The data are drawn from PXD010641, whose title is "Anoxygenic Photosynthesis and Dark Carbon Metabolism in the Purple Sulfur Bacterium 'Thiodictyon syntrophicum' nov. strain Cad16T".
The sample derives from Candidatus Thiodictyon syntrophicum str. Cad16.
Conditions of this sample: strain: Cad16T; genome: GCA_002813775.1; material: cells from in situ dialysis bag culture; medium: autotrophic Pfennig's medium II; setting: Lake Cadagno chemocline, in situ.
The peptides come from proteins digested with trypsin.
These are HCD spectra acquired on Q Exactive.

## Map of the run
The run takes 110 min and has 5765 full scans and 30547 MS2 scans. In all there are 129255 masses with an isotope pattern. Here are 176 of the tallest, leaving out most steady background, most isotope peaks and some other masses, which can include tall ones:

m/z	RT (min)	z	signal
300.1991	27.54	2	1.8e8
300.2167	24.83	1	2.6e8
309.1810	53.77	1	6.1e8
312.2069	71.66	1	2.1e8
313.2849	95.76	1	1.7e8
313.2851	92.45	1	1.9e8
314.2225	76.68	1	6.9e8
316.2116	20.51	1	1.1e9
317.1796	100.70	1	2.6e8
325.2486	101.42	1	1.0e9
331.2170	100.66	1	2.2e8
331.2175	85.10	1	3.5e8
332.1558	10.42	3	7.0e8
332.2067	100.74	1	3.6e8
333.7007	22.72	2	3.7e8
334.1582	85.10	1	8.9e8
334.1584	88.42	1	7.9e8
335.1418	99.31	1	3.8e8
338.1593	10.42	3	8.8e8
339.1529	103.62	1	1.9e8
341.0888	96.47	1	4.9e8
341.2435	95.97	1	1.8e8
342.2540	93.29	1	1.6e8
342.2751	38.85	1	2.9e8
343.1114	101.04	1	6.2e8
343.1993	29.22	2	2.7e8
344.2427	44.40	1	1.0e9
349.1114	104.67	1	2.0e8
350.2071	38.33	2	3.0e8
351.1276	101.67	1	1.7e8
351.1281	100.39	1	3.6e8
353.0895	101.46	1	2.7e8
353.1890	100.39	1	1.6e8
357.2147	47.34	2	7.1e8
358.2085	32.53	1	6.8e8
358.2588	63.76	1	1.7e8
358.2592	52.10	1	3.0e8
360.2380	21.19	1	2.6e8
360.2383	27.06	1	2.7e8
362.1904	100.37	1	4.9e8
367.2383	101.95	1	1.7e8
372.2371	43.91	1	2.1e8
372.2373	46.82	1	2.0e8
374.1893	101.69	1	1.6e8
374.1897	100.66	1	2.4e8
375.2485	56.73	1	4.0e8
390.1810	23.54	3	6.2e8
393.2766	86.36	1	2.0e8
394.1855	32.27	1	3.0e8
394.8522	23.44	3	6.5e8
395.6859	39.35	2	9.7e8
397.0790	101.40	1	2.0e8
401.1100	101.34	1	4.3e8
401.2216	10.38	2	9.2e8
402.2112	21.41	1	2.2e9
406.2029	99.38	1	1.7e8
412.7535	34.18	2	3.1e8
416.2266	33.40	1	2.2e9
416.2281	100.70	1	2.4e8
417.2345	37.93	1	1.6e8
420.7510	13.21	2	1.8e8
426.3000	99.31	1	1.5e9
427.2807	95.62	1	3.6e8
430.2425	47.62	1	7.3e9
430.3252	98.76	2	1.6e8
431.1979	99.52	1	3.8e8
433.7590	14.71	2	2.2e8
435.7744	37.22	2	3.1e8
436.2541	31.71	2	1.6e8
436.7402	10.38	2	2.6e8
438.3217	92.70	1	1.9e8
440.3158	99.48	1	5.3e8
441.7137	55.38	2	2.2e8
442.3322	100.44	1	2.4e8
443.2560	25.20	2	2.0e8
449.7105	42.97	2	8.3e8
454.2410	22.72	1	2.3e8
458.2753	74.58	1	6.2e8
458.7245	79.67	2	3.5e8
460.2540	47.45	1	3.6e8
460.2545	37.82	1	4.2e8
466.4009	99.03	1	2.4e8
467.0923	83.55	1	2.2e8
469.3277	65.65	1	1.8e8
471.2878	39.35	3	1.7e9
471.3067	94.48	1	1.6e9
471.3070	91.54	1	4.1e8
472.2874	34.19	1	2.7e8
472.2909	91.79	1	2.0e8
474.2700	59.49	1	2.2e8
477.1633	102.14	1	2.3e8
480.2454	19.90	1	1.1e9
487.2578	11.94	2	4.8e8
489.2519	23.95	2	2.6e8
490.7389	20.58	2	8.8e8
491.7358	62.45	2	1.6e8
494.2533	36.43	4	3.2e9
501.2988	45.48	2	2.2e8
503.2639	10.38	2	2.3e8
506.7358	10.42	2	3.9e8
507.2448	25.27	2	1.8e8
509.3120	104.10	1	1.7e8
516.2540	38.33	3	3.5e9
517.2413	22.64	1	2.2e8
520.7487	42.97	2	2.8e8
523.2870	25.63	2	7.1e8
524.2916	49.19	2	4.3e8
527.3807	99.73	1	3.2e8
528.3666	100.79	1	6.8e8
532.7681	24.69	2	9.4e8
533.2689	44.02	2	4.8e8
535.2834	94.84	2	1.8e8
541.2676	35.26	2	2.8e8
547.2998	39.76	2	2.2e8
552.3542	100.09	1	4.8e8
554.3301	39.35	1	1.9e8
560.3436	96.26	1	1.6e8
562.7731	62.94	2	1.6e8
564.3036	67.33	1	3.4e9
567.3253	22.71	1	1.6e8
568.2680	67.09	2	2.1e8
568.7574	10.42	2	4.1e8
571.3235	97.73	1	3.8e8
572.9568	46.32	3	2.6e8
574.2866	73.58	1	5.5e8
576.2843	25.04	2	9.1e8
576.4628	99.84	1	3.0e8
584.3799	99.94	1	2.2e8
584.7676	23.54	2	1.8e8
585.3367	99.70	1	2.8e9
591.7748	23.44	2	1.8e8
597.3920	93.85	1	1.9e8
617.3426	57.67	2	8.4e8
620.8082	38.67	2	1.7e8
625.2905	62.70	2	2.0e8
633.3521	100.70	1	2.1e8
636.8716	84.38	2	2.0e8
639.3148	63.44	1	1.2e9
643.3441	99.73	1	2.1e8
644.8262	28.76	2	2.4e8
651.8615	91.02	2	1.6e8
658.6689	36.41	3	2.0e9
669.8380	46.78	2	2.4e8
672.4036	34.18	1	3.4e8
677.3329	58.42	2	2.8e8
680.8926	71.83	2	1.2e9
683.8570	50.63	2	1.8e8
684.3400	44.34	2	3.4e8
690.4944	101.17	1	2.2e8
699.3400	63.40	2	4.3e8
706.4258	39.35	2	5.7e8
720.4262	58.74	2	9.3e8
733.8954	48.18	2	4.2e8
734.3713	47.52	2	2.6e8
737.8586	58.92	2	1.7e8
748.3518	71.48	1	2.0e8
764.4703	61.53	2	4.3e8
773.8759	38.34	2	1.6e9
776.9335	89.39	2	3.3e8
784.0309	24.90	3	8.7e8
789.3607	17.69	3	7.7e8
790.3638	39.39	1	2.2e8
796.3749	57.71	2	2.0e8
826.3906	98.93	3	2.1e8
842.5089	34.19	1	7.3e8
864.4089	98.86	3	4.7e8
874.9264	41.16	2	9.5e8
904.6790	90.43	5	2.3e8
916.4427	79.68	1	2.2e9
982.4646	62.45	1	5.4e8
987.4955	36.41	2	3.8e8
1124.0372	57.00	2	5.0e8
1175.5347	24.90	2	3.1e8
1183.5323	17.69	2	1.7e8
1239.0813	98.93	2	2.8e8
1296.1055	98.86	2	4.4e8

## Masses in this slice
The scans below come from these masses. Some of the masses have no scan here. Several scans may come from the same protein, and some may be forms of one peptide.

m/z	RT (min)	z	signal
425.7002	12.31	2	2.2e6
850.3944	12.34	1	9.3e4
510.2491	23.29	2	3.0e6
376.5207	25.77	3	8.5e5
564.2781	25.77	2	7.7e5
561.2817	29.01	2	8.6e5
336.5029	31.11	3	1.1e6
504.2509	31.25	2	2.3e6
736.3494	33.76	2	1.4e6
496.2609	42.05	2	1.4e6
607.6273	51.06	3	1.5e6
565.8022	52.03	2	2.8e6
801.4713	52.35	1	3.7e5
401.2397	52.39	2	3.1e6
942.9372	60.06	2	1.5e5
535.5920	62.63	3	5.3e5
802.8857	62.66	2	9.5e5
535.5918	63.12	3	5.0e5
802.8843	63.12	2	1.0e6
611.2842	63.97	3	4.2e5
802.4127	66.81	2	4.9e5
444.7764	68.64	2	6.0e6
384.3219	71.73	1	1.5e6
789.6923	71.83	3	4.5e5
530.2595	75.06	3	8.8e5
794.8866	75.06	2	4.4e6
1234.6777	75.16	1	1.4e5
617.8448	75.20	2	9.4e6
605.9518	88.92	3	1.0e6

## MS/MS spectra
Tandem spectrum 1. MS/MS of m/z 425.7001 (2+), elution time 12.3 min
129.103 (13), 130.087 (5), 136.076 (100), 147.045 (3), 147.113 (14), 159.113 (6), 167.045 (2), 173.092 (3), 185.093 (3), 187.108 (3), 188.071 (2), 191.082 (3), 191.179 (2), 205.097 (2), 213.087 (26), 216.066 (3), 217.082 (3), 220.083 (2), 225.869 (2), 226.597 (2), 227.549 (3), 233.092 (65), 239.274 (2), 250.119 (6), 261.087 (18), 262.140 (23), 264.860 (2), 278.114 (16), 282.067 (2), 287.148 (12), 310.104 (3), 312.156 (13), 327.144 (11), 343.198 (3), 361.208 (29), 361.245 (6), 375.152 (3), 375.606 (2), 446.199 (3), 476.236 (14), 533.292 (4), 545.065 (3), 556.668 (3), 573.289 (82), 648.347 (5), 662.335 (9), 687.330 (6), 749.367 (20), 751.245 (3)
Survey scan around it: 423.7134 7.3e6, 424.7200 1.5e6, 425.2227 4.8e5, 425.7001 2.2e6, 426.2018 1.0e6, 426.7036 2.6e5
Peak annotations: 129.103 [y1-H2O]; 130.087 [y1-NH3]; 136.076 [imm(Y)]; 147.113 [y1]; 185.093 [internal-PD-CO]; 213.087 [internal-PD]; 250.119 [a2]; 261.087 [b2-NH3]; 262.140 [y2]; 278.114 [b2]; 287.148 [y5²⁺]; 312.156 [internal-PDV]; 343.198 [y3-H2O]; 361.208 [y3]; 476.236 [y4]; 573.289 [y5]; 687.330 [y6]
Match: YNPDVDK, almost certain, 99%

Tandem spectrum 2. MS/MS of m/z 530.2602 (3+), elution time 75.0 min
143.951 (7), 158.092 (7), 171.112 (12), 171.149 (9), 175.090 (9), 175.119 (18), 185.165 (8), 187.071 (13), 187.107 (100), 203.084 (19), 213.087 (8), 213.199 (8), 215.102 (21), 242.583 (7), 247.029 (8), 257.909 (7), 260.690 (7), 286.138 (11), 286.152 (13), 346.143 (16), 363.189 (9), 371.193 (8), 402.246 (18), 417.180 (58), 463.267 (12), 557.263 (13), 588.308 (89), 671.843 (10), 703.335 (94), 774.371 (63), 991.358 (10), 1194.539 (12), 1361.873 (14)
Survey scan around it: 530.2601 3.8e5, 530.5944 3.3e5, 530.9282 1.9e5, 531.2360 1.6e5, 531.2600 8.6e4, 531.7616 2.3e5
Peak annotations: 158.092 [y1-NH3]; 171.112 [internal-AV]; 175.090 [internal-MA-CO]; 175.119 [y1]; 187.071 [internal-AD]; 187.107 [a2]; 203.084 [internal-MA]; 215.102 [b2]; 286.138 [internal-VAD]; 286.152 [y2-NH3]; 346.143 [b3]; 371.193 [internal-ADLA]; 402.246 [y3]; 417.180 [b4]; 588.308 [y5]; 703.335 [y6]; 774.371 [y7]
Match: DVMAVADLADGEVQR, almost certain, 99%

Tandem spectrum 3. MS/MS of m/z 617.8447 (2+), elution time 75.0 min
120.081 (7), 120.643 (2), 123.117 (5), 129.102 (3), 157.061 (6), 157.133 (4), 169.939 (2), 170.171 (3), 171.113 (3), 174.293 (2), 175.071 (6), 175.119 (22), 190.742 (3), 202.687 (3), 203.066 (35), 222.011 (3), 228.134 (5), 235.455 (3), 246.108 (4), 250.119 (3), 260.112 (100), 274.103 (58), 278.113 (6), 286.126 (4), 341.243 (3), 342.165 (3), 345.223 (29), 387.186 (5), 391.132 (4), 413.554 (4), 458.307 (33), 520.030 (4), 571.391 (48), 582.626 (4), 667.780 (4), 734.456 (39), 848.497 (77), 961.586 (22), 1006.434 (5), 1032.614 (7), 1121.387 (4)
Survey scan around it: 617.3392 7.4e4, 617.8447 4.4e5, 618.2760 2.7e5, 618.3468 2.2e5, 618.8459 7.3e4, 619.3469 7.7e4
Peak annotations: 171.113 [internal-AV]; 175.071 [a2]; 175.119 [y1]; 203.066 [b2]; 228.134 [internal-LN]; 246.108 [a3]; 250.119 [internal-NY-CO]; 274.103 [b3]; 278.113 [internal-NY]; 345.223 [y3]; 387.186 [b4]; 458.307 [y4]; 571.391 [y5]; 734.456 [y6]; 848.497 [y7]; 961.586 [y8]; 1032.614 [y9]
Match: SDALNYLIAVR, almost certain, 99%

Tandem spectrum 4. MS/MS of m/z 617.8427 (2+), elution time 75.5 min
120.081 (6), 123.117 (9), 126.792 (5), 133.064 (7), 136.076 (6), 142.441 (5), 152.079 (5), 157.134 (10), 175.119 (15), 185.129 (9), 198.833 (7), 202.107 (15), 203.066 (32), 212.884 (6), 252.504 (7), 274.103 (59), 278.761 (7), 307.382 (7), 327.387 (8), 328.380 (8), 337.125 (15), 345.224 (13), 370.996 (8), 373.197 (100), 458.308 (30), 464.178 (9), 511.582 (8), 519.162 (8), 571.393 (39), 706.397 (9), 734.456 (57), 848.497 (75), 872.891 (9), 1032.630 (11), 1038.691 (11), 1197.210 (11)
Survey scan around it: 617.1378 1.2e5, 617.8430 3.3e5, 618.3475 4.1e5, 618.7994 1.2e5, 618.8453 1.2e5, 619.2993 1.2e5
Same precursor as scan 3. Recurring here: scan 3's b2, b3, y1, y3, y4, y5, y6 and y7.
Peak annotations: 136.076 [imm(Y)]; 157.134 [internal-AL-CO]; 175.119 [y1]; 185.129 [internal-AL]; 203.066 [b2]; 274.103 [b3]; 345.224 [y3]; 458.308 [y4]; 571.393 [y5]; 734.456 [y6]; 848.497 [y7]
Match: SDALNYLIAVR, almost certain, 99%

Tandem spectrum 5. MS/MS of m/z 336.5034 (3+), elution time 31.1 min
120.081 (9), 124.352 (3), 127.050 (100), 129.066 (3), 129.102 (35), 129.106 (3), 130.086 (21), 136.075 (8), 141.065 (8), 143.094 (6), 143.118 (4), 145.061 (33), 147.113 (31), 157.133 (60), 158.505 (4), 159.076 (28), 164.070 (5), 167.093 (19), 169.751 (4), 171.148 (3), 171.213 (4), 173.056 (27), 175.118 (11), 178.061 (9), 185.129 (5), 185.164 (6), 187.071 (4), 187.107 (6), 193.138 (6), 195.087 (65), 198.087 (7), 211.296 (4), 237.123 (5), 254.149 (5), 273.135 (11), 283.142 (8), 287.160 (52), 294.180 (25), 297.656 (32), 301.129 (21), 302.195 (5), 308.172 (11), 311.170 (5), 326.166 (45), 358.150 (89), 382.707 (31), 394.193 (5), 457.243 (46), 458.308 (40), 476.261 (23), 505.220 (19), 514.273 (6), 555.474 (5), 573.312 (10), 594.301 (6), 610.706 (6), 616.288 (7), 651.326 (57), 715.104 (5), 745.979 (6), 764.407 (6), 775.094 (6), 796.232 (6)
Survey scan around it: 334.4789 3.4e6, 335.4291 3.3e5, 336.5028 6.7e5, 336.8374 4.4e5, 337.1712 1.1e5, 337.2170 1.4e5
Peak annotations: 120.081 [imm(F)]; 129.102 [y1-H2O]; 130.086 [y1-NH3]; 136.075 [imm(Y)]; 145.061 [a2]; 147.113 [y1]; 173.056 [b2]; 294.180 [y2]; 297.656 [y4²⁺]; 308.172 [internal-LGH]; 326.166 [y5²⁺]; 358.150 [internal-GHY]; 382.707 [y6²⁺]; 457.243 [y3]; 505.220 [internal-GHYF]; 594.301 [y4]; 651.326 [y5]; 764.407 [y6]
Match: GDALGHYFK, almost certain, 99%

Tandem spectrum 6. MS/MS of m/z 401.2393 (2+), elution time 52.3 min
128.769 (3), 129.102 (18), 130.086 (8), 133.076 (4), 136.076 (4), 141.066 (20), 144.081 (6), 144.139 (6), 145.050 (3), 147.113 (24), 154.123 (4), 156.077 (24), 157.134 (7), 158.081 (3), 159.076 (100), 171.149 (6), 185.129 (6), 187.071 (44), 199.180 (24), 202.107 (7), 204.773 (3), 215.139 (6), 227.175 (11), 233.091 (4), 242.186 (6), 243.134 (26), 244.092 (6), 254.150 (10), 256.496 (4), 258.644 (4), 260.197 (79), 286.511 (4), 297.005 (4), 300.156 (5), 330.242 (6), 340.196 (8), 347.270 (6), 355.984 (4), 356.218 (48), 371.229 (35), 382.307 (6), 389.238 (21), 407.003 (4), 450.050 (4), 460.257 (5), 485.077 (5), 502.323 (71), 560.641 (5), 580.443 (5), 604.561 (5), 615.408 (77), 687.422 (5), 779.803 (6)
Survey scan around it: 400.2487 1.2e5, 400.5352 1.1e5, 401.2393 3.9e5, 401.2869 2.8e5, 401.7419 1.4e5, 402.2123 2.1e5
Peak annotations: 129.102 [y1-H2O]; 130.086 [y1-NH3]; 147.113 [y1]; 157.134 [internal-AL-CO]; 159.076 [a2]; 185.129 [internal-AL]; 187.071 [b2]; 199.180 [internal-LL-CO]; 215.139 [internal-LE-CO]; 227.175 [internal-LL]; 242.186 [y2-H2O]; 243.134 [internal-LE]; 260.197 [y2]; 300.156 [b3]; 356.218 [internal-LLE]; 371.229 [y3-H2O]; 389.238 [y3]; 502.323 [y4]; 615.408 [y5]
Match: DALLEIK, almost certain, 99%

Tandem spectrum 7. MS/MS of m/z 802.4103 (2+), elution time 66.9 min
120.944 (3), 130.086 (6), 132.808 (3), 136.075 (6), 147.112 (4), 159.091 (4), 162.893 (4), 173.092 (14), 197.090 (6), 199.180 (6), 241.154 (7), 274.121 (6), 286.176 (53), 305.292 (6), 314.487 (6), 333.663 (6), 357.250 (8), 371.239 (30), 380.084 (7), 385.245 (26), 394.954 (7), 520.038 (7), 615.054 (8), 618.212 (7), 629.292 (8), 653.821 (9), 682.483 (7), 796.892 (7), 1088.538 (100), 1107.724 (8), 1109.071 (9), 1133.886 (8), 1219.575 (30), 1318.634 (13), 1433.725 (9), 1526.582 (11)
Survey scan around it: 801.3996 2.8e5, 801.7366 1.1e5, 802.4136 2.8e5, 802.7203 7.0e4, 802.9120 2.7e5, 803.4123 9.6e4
Peak annotations: 136.075 [imm(Y)]; 173.092 [b2]; 286.176 [b3]; 357.250 [a4]; 371.239 [y3]; 385.245 [b4]; 1088.538 [y9]; 1219.575 [y10]; 1318.634 [y11]
Match: TALVMPVYNEDPVR, highly likely, 90%

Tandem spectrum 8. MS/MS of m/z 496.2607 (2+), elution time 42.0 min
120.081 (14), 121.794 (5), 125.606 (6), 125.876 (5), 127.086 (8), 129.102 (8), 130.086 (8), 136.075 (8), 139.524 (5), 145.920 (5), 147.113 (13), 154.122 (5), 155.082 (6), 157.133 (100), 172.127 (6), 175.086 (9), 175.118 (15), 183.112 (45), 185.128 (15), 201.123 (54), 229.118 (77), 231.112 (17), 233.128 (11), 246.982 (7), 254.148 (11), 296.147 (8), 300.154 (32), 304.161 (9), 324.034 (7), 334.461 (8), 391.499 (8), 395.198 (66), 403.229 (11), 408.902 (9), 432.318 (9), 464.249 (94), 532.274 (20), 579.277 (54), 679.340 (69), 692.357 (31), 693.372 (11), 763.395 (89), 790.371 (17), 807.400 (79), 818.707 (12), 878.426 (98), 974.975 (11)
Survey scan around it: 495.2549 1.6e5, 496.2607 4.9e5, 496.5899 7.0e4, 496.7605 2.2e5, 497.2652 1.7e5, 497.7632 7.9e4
Peak annotations: 127.086 [internal-GP-CO]; 129.102 [y1-H2O]; 130.086 [y1-NH3]; 136.075 [imm(Y)]; 147.113 [y1]; 155.082 [internal-GP]; 157.133 [internal-AL-CO]; 185.128 [internal-AL]; 201.123 [a2]; 229.118 [b2]; 300.154 [b3]; 464.249 [y4]; 579.277 [y5]; 692.357 [y6]; 763.395 [y7]; 878.426 [y8]
Match: LDALDGPYK, almost certain, 98%

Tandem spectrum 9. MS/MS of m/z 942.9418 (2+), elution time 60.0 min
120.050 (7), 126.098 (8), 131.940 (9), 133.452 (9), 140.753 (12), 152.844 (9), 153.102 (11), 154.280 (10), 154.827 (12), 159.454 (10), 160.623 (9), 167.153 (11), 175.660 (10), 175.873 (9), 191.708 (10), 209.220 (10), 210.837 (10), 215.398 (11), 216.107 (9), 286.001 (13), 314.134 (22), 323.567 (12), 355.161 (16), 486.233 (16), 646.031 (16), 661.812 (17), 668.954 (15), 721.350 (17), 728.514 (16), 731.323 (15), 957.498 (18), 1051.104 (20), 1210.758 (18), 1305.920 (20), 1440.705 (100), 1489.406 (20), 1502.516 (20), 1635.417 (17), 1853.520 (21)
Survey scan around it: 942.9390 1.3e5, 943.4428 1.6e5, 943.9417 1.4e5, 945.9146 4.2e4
Peak annotations: 314.134 [b3]; 355.161 [internal-PEQ]; 731.323 [y6]; 957.498 [y8]; 1440.705 [y12]
Match: TDPMPEQEILQSPEDR, about even, 60%

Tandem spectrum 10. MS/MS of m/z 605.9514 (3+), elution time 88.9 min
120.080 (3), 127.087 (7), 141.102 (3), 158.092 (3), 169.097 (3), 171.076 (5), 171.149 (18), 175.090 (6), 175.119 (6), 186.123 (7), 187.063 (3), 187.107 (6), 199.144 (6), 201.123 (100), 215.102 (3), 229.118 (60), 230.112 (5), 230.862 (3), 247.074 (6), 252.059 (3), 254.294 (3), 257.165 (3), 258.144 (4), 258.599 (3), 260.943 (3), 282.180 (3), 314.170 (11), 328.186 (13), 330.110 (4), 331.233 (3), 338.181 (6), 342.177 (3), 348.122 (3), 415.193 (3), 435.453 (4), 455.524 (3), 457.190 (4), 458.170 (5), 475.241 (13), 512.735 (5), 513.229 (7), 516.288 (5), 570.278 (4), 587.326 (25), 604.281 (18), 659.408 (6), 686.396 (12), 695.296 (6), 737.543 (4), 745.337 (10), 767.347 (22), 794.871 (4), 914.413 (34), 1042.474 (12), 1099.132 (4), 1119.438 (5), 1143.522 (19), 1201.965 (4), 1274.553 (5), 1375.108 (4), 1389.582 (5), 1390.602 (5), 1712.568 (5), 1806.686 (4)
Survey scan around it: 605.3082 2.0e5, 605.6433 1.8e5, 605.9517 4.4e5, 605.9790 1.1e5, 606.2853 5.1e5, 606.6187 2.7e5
Peak annotations: 120.080 [imm(F)]; 158.092 [y1-NH3]; 171.149 [internal-VV-CO]; 175.119 [y1]; 187.107 [internal-VD-CO]; 199.144 [internal-VV]; 201.123 [a2]; 215.102 [internal-VD]; 229.118 [b2]; 230.112 [internal-TQ]; 247.074 [internal-DM]; 314.170 [internal-VVD]; 328.186 [b3]; 330.110 [internal-DMT-H2O]; 338.181 [y2]; 348.122 [internal-DMT]; 475.241 [y3]; 512.735 [y7-H2O²⁺]; 513.229 [y7-NH3²⁺]; 604.281 [y4]; 695.296 [y10²⁺]; 767.347 [y5]; 914.413 [y6]; 1042.474 [y7]; 1143.522 [y8]; 1274.553 [y9]; 1389.582 [y10]
Match: DLVVDMTQFYEHYR, almost certain, 99%

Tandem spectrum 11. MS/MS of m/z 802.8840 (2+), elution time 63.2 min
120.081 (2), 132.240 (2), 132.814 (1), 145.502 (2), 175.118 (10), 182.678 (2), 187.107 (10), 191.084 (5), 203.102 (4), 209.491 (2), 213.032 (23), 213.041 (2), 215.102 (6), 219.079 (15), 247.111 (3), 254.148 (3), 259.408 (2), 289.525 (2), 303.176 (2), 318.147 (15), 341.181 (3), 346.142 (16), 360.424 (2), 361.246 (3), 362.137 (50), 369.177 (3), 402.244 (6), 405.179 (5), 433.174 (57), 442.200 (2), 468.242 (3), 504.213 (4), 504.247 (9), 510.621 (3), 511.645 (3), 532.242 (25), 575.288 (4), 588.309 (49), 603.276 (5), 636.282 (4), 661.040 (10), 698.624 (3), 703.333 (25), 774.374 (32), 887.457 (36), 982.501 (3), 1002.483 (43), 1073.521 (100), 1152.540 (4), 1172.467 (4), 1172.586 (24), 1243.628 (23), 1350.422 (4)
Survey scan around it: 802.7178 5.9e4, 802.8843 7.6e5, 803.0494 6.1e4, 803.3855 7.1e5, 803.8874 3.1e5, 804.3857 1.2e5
Compared with scan 2, the neutral mass is about 15.99 Da heavier. The peaks in common include that scan's b2, y1, y3, y5, y6 and y7. Shifted by that mass: scan 2's b3 to 362.137, b4 to 433.174.
Peak annotations: 175.118 [y1]; 187.107 [a2]; 191.084 [internal-M(ox)A-CO]; 215.102 [b2]; 219.079 [internal-M(ox)A]; 247.111 [internal-VM(ox)]; 303.176 [y2]; 318.147 [internal-VM(ox)A]; 362.137 [b3]; 369.177 [b4-CH4SO]; 402.244 [y3]; 405.179 [a4]; 433.174 [b4]; 468.242 [b5-CH4SO]; 504.247 [a5]; 532.242 [b5]; 575.288 [a6]; 588.309 [y5]; 603.276 [b6]; 703.333 [y6]; 774.374 [y7]; 887.457 [y8]; 1002.483 [y9]; 1073.521 [y10]; 1172.586 [y11]; 1243.628 [y12]
Match: DVM(ox)AVADLADGEVQR, almost certain, 99%

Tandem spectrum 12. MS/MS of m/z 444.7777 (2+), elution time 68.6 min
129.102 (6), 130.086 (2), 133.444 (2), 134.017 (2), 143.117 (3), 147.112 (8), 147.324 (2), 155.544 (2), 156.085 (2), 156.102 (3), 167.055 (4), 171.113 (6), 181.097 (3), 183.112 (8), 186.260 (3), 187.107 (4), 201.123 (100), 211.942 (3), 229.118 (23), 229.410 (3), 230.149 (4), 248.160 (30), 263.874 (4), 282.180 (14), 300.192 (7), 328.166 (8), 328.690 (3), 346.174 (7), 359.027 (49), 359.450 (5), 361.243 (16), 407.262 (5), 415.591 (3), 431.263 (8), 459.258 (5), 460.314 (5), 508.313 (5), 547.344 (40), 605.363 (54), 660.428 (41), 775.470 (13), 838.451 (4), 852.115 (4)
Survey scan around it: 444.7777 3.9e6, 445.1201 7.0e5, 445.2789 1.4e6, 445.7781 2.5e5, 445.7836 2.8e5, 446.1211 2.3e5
Peak annotations: 129.102 [y1-H2O]; 130.086 [y1-NH3]; 147.112 [y1]; 187.107 [internal-SV]; 201.123 [a2]; 229.118 [b2]; 230.149 [y2-H2O]; 248.160 [y2]; 282.180 [internal-ISV-H2O]; 300.192 [internal-ISV]; 361.243 [y3]; 460.314 [y4]; 547.344 [y5]; 660.428 [y6]
Match: DLISVITK, highly likely, 90%

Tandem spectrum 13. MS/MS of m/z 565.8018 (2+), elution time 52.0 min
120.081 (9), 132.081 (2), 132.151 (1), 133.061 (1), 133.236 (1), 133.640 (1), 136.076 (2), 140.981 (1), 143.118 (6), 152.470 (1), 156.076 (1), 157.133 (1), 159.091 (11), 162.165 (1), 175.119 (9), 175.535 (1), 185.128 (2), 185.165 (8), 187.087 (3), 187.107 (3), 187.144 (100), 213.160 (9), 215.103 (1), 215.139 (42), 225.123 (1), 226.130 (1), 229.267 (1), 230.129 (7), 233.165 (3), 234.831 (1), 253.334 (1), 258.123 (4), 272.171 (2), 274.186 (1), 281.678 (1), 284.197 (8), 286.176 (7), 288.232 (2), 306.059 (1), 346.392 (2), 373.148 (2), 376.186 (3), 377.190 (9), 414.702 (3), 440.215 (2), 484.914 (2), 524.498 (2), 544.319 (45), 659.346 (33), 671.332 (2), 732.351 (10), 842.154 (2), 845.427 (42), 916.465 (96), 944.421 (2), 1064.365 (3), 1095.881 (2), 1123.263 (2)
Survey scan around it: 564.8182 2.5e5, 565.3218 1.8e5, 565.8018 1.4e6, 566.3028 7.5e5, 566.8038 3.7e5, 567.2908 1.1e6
Peak annotations: 157.133 [internal-LA-CO]; 159.091 [imm(W)]; 175.119 [y1]; 185.128 [internal-LA]; 187.144 [a2]; 215.139 [b2]; 230.129 [internal-AW-CO]; 258.123 [internal-AW]; 274.186 [y2]; 286.176 [b3]; 373.148 [internal-AWD]; 414.702 [y7-NH3²⁺]; 544.319 [y5]; 659.346 [y6]; 845.427 [y7]; 916.465 [y8]
Match: TLAWDGNVVR, almost certain, 99%

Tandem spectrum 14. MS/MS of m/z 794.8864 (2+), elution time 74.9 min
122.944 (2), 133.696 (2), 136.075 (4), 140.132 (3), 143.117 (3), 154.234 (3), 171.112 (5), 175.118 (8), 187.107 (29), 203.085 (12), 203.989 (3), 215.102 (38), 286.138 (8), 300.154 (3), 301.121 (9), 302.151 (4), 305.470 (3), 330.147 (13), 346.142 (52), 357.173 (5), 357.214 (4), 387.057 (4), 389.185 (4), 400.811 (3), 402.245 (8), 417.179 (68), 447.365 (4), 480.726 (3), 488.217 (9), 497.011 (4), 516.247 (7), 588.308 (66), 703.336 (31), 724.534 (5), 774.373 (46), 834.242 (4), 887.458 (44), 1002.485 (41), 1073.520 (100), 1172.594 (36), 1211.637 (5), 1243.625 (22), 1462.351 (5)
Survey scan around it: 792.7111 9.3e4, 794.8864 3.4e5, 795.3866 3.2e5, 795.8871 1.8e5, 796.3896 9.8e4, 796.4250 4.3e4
The same neutral mass as scan 2, in a different charge state and at about the same time. The peaks in common include that scan's b2, b3, b4, y1, y3, y5, y6 and y7.
Peak annotations: 143.117 [internal-AV-CO]; 171.112 [internal-AV]; 175.118 [y1]; 187.107 [a2]; 203.085 [internal-MA]; 215.102 [b2]; 286.138 [internal-VAD]; 300.154 [internal-ADL]; 302.151 [internal-VMA]; 346.142 [b3]; 357.173 [internal-EVQ]; 389.185 [a4]; 402.245 [y3]; 417.179 [b4]; 516.247 [b5]; 588.308 [y5]; 703.336 [y6]; 774.373 [y7]; 887.458 [y8]; 1002.485 [y9]; 1073.520 [y10]; 1172.594 [y11]; 1243.625 [y12]
Match: DVMAVADLADGEVQR, almost certain, 99%

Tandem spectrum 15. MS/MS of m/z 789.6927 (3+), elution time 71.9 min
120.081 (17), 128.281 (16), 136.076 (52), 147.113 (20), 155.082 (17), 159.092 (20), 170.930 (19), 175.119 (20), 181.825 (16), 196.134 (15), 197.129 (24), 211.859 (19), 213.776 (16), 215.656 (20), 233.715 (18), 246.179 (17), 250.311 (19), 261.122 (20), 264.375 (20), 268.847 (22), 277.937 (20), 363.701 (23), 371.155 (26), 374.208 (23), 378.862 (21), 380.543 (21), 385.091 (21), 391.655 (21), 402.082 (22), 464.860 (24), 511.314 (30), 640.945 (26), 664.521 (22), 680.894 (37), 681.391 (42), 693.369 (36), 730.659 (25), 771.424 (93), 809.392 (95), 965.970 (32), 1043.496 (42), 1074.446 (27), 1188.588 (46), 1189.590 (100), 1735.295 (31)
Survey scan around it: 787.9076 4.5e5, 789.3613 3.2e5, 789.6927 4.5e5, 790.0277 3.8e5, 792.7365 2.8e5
Peak annotations: none
Match: no confident match

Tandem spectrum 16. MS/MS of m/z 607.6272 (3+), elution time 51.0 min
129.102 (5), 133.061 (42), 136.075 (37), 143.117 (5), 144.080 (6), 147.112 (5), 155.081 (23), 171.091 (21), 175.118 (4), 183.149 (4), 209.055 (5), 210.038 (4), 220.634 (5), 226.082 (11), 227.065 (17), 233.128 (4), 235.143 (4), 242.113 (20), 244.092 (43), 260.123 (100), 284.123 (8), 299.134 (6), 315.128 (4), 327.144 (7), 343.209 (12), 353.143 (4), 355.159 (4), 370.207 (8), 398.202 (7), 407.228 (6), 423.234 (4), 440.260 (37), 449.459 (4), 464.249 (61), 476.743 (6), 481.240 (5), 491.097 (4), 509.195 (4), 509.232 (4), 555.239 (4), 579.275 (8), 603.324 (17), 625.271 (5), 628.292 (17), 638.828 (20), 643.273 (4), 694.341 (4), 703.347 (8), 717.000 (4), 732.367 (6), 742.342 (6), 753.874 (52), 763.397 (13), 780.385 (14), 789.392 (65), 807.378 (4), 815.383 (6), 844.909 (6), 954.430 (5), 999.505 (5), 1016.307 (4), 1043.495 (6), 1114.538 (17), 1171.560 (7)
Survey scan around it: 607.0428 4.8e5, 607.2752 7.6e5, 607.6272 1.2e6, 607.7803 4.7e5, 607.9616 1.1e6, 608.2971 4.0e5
Against scan 8, this peptide measures about 829.35 Da heavier. Shared peaks include that scan's y1, y4, y5 and y7.
Peak annotations: 129.102 [y1-H2O]; 136.075 [imm(Y)]; 147.112 [y1]; 155.081 [internal-GP]; 226.082 [b2-H2O]; 227.065 [b2-NH3]; 244.092 [b2]; 315.128 [b3]; 407.228 [y3]; 464.249 [y4]; 579.275 [y5]; 638.828 [y11²⁺]; 694.341 [y12-H2O²⁺]; 703.347 [y12²⁺]; 753.874 [y13²⁺]; 763.397 [y7]; 780.385 [y14-H2O²⁺]; 789.392 [y14²⁺]; 844.909 [y15-NH3²⁺]
Match: DQATEERLDALDGPYK, almost certain, 99%

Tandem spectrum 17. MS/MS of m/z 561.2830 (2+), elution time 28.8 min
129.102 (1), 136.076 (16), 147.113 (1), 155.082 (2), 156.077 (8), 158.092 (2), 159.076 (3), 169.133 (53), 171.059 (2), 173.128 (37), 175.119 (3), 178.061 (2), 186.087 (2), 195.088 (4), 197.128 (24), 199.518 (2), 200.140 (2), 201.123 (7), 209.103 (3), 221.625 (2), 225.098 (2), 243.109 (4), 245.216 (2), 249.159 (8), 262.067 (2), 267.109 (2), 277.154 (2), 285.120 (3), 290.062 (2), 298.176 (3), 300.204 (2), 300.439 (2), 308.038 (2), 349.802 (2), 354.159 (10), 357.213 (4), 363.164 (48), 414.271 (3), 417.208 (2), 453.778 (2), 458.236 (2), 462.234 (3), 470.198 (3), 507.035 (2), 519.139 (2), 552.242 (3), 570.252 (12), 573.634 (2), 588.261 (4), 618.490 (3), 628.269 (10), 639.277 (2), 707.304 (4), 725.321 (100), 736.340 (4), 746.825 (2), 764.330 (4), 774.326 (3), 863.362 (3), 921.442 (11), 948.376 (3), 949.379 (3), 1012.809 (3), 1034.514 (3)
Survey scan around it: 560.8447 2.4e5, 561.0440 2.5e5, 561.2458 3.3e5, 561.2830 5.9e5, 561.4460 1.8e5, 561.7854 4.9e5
Peak annotations: 155.082 [internal-PG]; 156.077 [y1]; 159.076 [internal-GT]; 169.133 [internal-VP-CO]; 173.128 [a2]; 186.087 [internal-GGA]; 197.128 [internal-VP]; 201.123 [b2]; 267.109 [y2-H2O]; 285.120 [y2]; 298.176 [b3]; 354.159 [y8-H2O²⁺]; 363.164 [y8²⁺]; 470.198 [y5]; 628.269 [y7]; 707.304 [y8-H2O]; 725.321 [y8]; 921.442 [y10]
Match: TVPVPGTGGAEH, almost certain, 99%

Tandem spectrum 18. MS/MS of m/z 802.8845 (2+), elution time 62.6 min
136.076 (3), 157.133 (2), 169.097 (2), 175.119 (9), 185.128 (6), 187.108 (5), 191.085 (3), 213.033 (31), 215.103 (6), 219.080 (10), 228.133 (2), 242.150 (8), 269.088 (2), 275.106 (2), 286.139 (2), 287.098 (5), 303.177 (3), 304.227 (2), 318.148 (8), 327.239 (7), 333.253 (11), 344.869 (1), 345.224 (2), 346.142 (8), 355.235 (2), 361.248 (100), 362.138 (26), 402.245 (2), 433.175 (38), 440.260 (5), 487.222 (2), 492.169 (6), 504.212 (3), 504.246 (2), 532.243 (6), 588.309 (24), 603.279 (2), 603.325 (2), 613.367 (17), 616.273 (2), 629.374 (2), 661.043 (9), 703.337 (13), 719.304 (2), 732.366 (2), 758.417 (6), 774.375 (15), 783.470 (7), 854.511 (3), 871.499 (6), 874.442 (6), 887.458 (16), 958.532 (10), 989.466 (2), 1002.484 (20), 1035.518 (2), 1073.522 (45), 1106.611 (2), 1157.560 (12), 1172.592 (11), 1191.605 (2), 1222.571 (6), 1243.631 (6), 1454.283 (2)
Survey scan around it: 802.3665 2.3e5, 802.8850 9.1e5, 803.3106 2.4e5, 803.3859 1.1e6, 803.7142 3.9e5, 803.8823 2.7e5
Same precursor as scan 11. Recurring here: that scan's y5, y6, y7, y8, y9, y10, y11 and y12.
Peak annotations: 157.133 [internal-LA-CO]; 175.119 [y1]; 185.128 [internal-LA]; 187.108 [a2]; 191.085 [internal-M(ox)A-CO]; 215.103 [b2]; 219.080 [internal-M(ox)A]; 228.133 [internal-VQ]; 242.150 [internal-AVA]; 286.139 [internal-VAD]; 303.177 [y2]; 318.148 [internal-VM(ox)A]; 362.138 [b3]; 402.245 [y3]; 433.175 [b4]; 504.246 [a5]; 532.243 [b5]; 588.309 [y5]; 603.279 [b6]; 703.337 [y6]; 774.375 [y7]; 887.458 [y8]; 1002.484 [y9]; 1073.522 [y10]; 1172.592 [y11]; 1243.631 [y12]
Match: DVM(ox)AVADLADGEVQR, almost certain, 99%

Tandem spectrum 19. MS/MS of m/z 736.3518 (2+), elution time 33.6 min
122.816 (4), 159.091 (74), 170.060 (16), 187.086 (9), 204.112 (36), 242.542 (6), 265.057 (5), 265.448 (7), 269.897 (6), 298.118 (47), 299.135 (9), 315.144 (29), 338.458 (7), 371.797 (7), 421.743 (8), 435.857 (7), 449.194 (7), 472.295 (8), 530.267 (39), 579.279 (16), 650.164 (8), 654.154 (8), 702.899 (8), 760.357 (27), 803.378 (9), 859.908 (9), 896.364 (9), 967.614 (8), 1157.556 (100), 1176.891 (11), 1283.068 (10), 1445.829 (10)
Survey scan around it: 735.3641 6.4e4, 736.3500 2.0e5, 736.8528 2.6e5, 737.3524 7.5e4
Peak annotations: none
Match: unidentified

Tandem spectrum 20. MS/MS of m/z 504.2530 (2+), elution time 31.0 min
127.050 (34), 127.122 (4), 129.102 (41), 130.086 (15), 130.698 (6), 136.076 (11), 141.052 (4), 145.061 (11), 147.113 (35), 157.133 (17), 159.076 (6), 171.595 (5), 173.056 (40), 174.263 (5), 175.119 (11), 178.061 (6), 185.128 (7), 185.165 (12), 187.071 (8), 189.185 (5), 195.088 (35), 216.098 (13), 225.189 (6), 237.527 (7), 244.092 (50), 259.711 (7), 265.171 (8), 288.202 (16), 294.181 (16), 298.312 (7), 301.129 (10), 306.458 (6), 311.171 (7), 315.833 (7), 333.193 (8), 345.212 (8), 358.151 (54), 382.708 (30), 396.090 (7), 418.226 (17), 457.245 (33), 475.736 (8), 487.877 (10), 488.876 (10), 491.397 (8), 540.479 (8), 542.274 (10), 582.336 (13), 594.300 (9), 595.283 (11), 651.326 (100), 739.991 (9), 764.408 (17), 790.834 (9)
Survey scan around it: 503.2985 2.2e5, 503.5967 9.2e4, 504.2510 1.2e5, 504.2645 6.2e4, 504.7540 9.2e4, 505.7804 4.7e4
Same neutral mass as scan 5, in a different charge state and at about the same time. The peaks in common include that scan's b2, y1, y2, y3, y4, y5, y6 and y6²⁺.
Peak annotations: 129.102 [y1-H2O]; 130.086 [y1-NH3]; 136.076 [imm(Y)]; 145.061 [a2]; 147.113 [y1]; 157.133 [internal-AL-CO]; 159.076 [internal-DA-CO]; 173.056 [b2]; 185.128 [internal-AL]; 187.071 [internal-DA]; 195.088 [internal-GH]; 216.098 [a3]; 244.092 [b3]; 294.181 [y2]; 301.129 [internal-HY]; 358.151 [internal-GHY]; 382.708 [y6²⁺]; 418.226 [y7²⁺]; 457.245 [y3]; 475.736 [y8²⁺]; 594.300 [y4]; 651.326 [y5]; 764.408 [y6]
Match: GDALGHYFK, almost certain, 99%

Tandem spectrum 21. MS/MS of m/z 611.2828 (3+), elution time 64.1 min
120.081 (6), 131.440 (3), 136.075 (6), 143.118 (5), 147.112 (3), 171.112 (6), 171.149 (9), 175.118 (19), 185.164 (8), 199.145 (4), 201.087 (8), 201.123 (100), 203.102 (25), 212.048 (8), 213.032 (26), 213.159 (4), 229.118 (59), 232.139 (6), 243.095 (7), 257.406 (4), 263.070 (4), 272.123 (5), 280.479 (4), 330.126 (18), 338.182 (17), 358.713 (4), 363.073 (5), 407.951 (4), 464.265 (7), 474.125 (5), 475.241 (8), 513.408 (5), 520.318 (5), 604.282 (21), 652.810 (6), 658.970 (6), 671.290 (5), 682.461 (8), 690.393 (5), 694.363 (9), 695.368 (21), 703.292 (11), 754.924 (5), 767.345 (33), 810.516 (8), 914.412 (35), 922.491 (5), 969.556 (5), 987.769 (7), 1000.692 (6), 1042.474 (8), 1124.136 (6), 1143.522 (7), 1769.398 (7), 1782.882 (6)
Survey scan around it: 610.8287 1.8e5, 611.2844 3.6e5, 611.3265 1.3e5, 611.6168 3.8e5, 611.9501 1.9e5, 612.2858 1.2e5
Compared with scan 10, the neutral mass is about 15.99 Da heavier. Shared peaks include scan 10's y1, y2, y3, y4, y5, y6, y7 and y8. Moved by the same mass, divided by the ion's charge: that scan's y10²⁺ to 703.292.
Peak annotations: 120.081 [imm(F)]; 136.075 [imm(Y)]; 171.149 [internal-VV-CO]; 175.118 [y1]; 185.164 [internal-LV-CO]; 199.145 [internal-VV]; 201.123 [a2]; 213.159 [internal-LV]; 229.118 [b2]; 263.070 [internal-DM(ox)]; 338.182 [y2]; 475.241 [y3]; 604.282 [y4]; 671.290 [y10-CH4SO²⁺]; 703.292 [y10²⁺]; 767.345 [y5]; 914.412 [y6]; 1042.474 [y7]; 1143.522 [y8]
Match: DLVVDM(ox)TQFYEHYR, almost certain, 99%

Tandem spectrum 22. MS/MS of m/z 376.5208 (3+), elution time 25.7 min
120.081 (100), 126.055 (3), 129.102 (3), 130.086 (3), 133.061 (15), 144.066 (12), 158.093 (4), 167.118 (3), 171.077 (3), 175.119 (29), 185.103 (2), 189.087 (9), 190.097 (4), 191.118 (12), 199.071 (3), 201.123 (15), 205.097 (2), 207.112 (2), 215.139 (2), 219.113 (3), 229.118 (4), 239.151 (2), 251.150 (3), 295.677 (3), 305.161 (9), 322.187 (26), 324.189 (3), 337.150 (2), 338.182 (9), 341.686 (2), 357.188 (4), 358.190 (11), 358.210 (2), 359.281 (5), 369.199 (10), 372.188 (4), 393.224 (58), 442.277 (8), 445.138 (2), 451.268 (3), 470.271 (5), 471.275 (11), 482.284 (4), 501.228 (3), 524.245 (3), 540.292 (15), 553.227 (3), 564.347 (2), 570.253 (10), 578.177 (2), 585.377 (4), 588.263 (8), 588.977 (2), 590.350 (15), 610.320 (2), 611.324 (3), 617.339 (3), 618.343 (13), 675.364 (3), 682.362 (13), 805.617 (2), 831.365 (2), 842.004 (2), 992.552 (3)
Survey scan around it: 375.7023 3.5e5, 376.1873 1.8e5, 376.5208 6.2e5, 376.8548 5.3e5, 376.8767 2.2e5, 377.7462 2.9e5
Peak annotations: 120.081 [b2-H2O²⁺]; 158.093 [y1-NH3]; 175.119 [y1]; 191.118 [internal-FA-CO]; 219.113 [internal-FA]; 239.151 [b2-H2O]; 305.161 [y2-NH3]; 322.187 [y2]; 372.188 [b3]; 393.224 [y3]; 501.228 [b4]; 540.292 [y4]; 570.253 [b5-H2O]; 588.263 [b5]
Match: KQDESFAFR, almost certain, 99%

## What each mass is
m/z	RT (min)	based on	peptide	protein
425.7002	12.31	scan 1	YNPDVDK	sdhB
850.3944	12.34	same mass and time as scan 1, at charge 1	YNPDVDK	sdhB
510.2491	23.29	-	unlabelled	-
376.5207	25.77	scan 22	KQDESFAFR	sdhB
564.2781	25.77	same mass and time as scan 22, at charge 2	KQDESFAFR	sdhB
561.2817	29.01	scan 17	TVPVPGTGGAEH	Glucans biosynthesis glucosyltransferase H (A0A2K8U845)
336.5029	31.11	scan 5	GDALGHYFK	Carboxymuconolactone decarboxylase (A0A2K8UBM1)
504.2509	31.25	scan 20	GDALGHYFK	Carboxymuconolactone decarboxylase (A0A2K8UBM1)
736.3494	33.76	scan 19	unlabelled	-
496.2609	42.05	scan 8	LDALDGPYK	sdhB
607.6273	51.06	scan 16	DQATEERLDALDGPYK	sdhB
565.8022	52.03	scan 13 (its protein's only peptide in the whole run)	TLAWDGNVVR	nuoN (rests on one peptide)
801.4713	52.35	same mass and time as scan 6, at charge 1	DALLEIK	sdhB
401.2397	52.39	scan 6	DALLEIK	sdhB
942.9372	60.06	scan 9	TDPMPEQEILQSPEDR (uncertain)	sdhB, if the peptide is right
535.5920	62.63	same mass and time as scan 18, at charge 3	DVM(ox)AVADLADGEVQR	Carboxymuconolactone decarboxylase (A0A2K8UBM1)
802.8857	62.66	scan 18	DVM(ox)AVADLADGEVQR	Carboxymuconolactone decarboxylase (A0A2K8UBM1)
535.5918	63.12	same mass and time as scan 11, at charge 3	DVM(ox)AVADLADGEVQR	Carboxymuconolactone decarboxylase (A0A2K8UBM1)
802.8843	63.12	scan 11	DVM(ox)AVADLADGEVQR	Carboxymuconolactone decarboxylase (A0A2K8UBM1)
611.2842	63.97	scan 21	DLVVDM(ox)TQFYEHYR	sdhB
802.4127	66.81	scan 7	TALVMPVYNEDPVR	Glucans biosynthesis glucosyltransferase H (A0A2K8U845)
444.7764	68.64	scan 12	DLISVITK	Carboxymuconolactone decarboxylase (A0A2K8UBM1)
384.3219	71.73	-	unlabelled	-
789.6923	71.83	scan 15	unlabelled	-
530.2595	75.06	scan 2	DVMAVADLADGEVQR	Carboxymuconolactone decarboxylase (A0A2K8UBM1)
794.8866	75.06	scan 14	DVMAVADLADGEVQR	Carboxymuconolactone decarboxylase (A0A2K8UBM1)
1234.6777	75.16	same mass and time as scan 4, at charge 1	SDALNYLIAVR	Carboxymuconolactone decarboxylase (A0A2K8UBM1)
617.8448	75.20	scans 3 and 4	SDALNYLIAVR	Carboxymuconolactone decarboxylase (A0A2K8UBM1)
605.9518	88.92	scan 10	DLVVDMTQFYEHYR	sdhB

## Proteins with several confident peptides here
- Scans 1, 6, 8, 10, 16, 21 and 22: 6 peptides of Succinate dehydrogenase iron-sulfur subunit (sdhB, A0A2K8U5J3, Candidatus Thiodictyon). These scans cover residues 8-14, 33-48, 95-108 and 179-194 of its 230 residues. Scan 9 may belong here too.
- Scans 2, 3, 4, 5, 11, 12, 14, 18 and 20: 4 peptides of Carboxymuconolactone decarboxylase (THSYN_19860, A0A2K8UBM1, Candidatus Thiodictyon). These scans cover residues 2-21, 36-43 and 113-127 of its 208 residues.
- Scans 7 and 17: 2 peptides of Glucans biosynthesis glucosyltransferase H (THSYN_12905, A0A2K8U845, Candidatus Thiodictyon). These scans cover residues 103-116 and 691-702 of its 702 residues.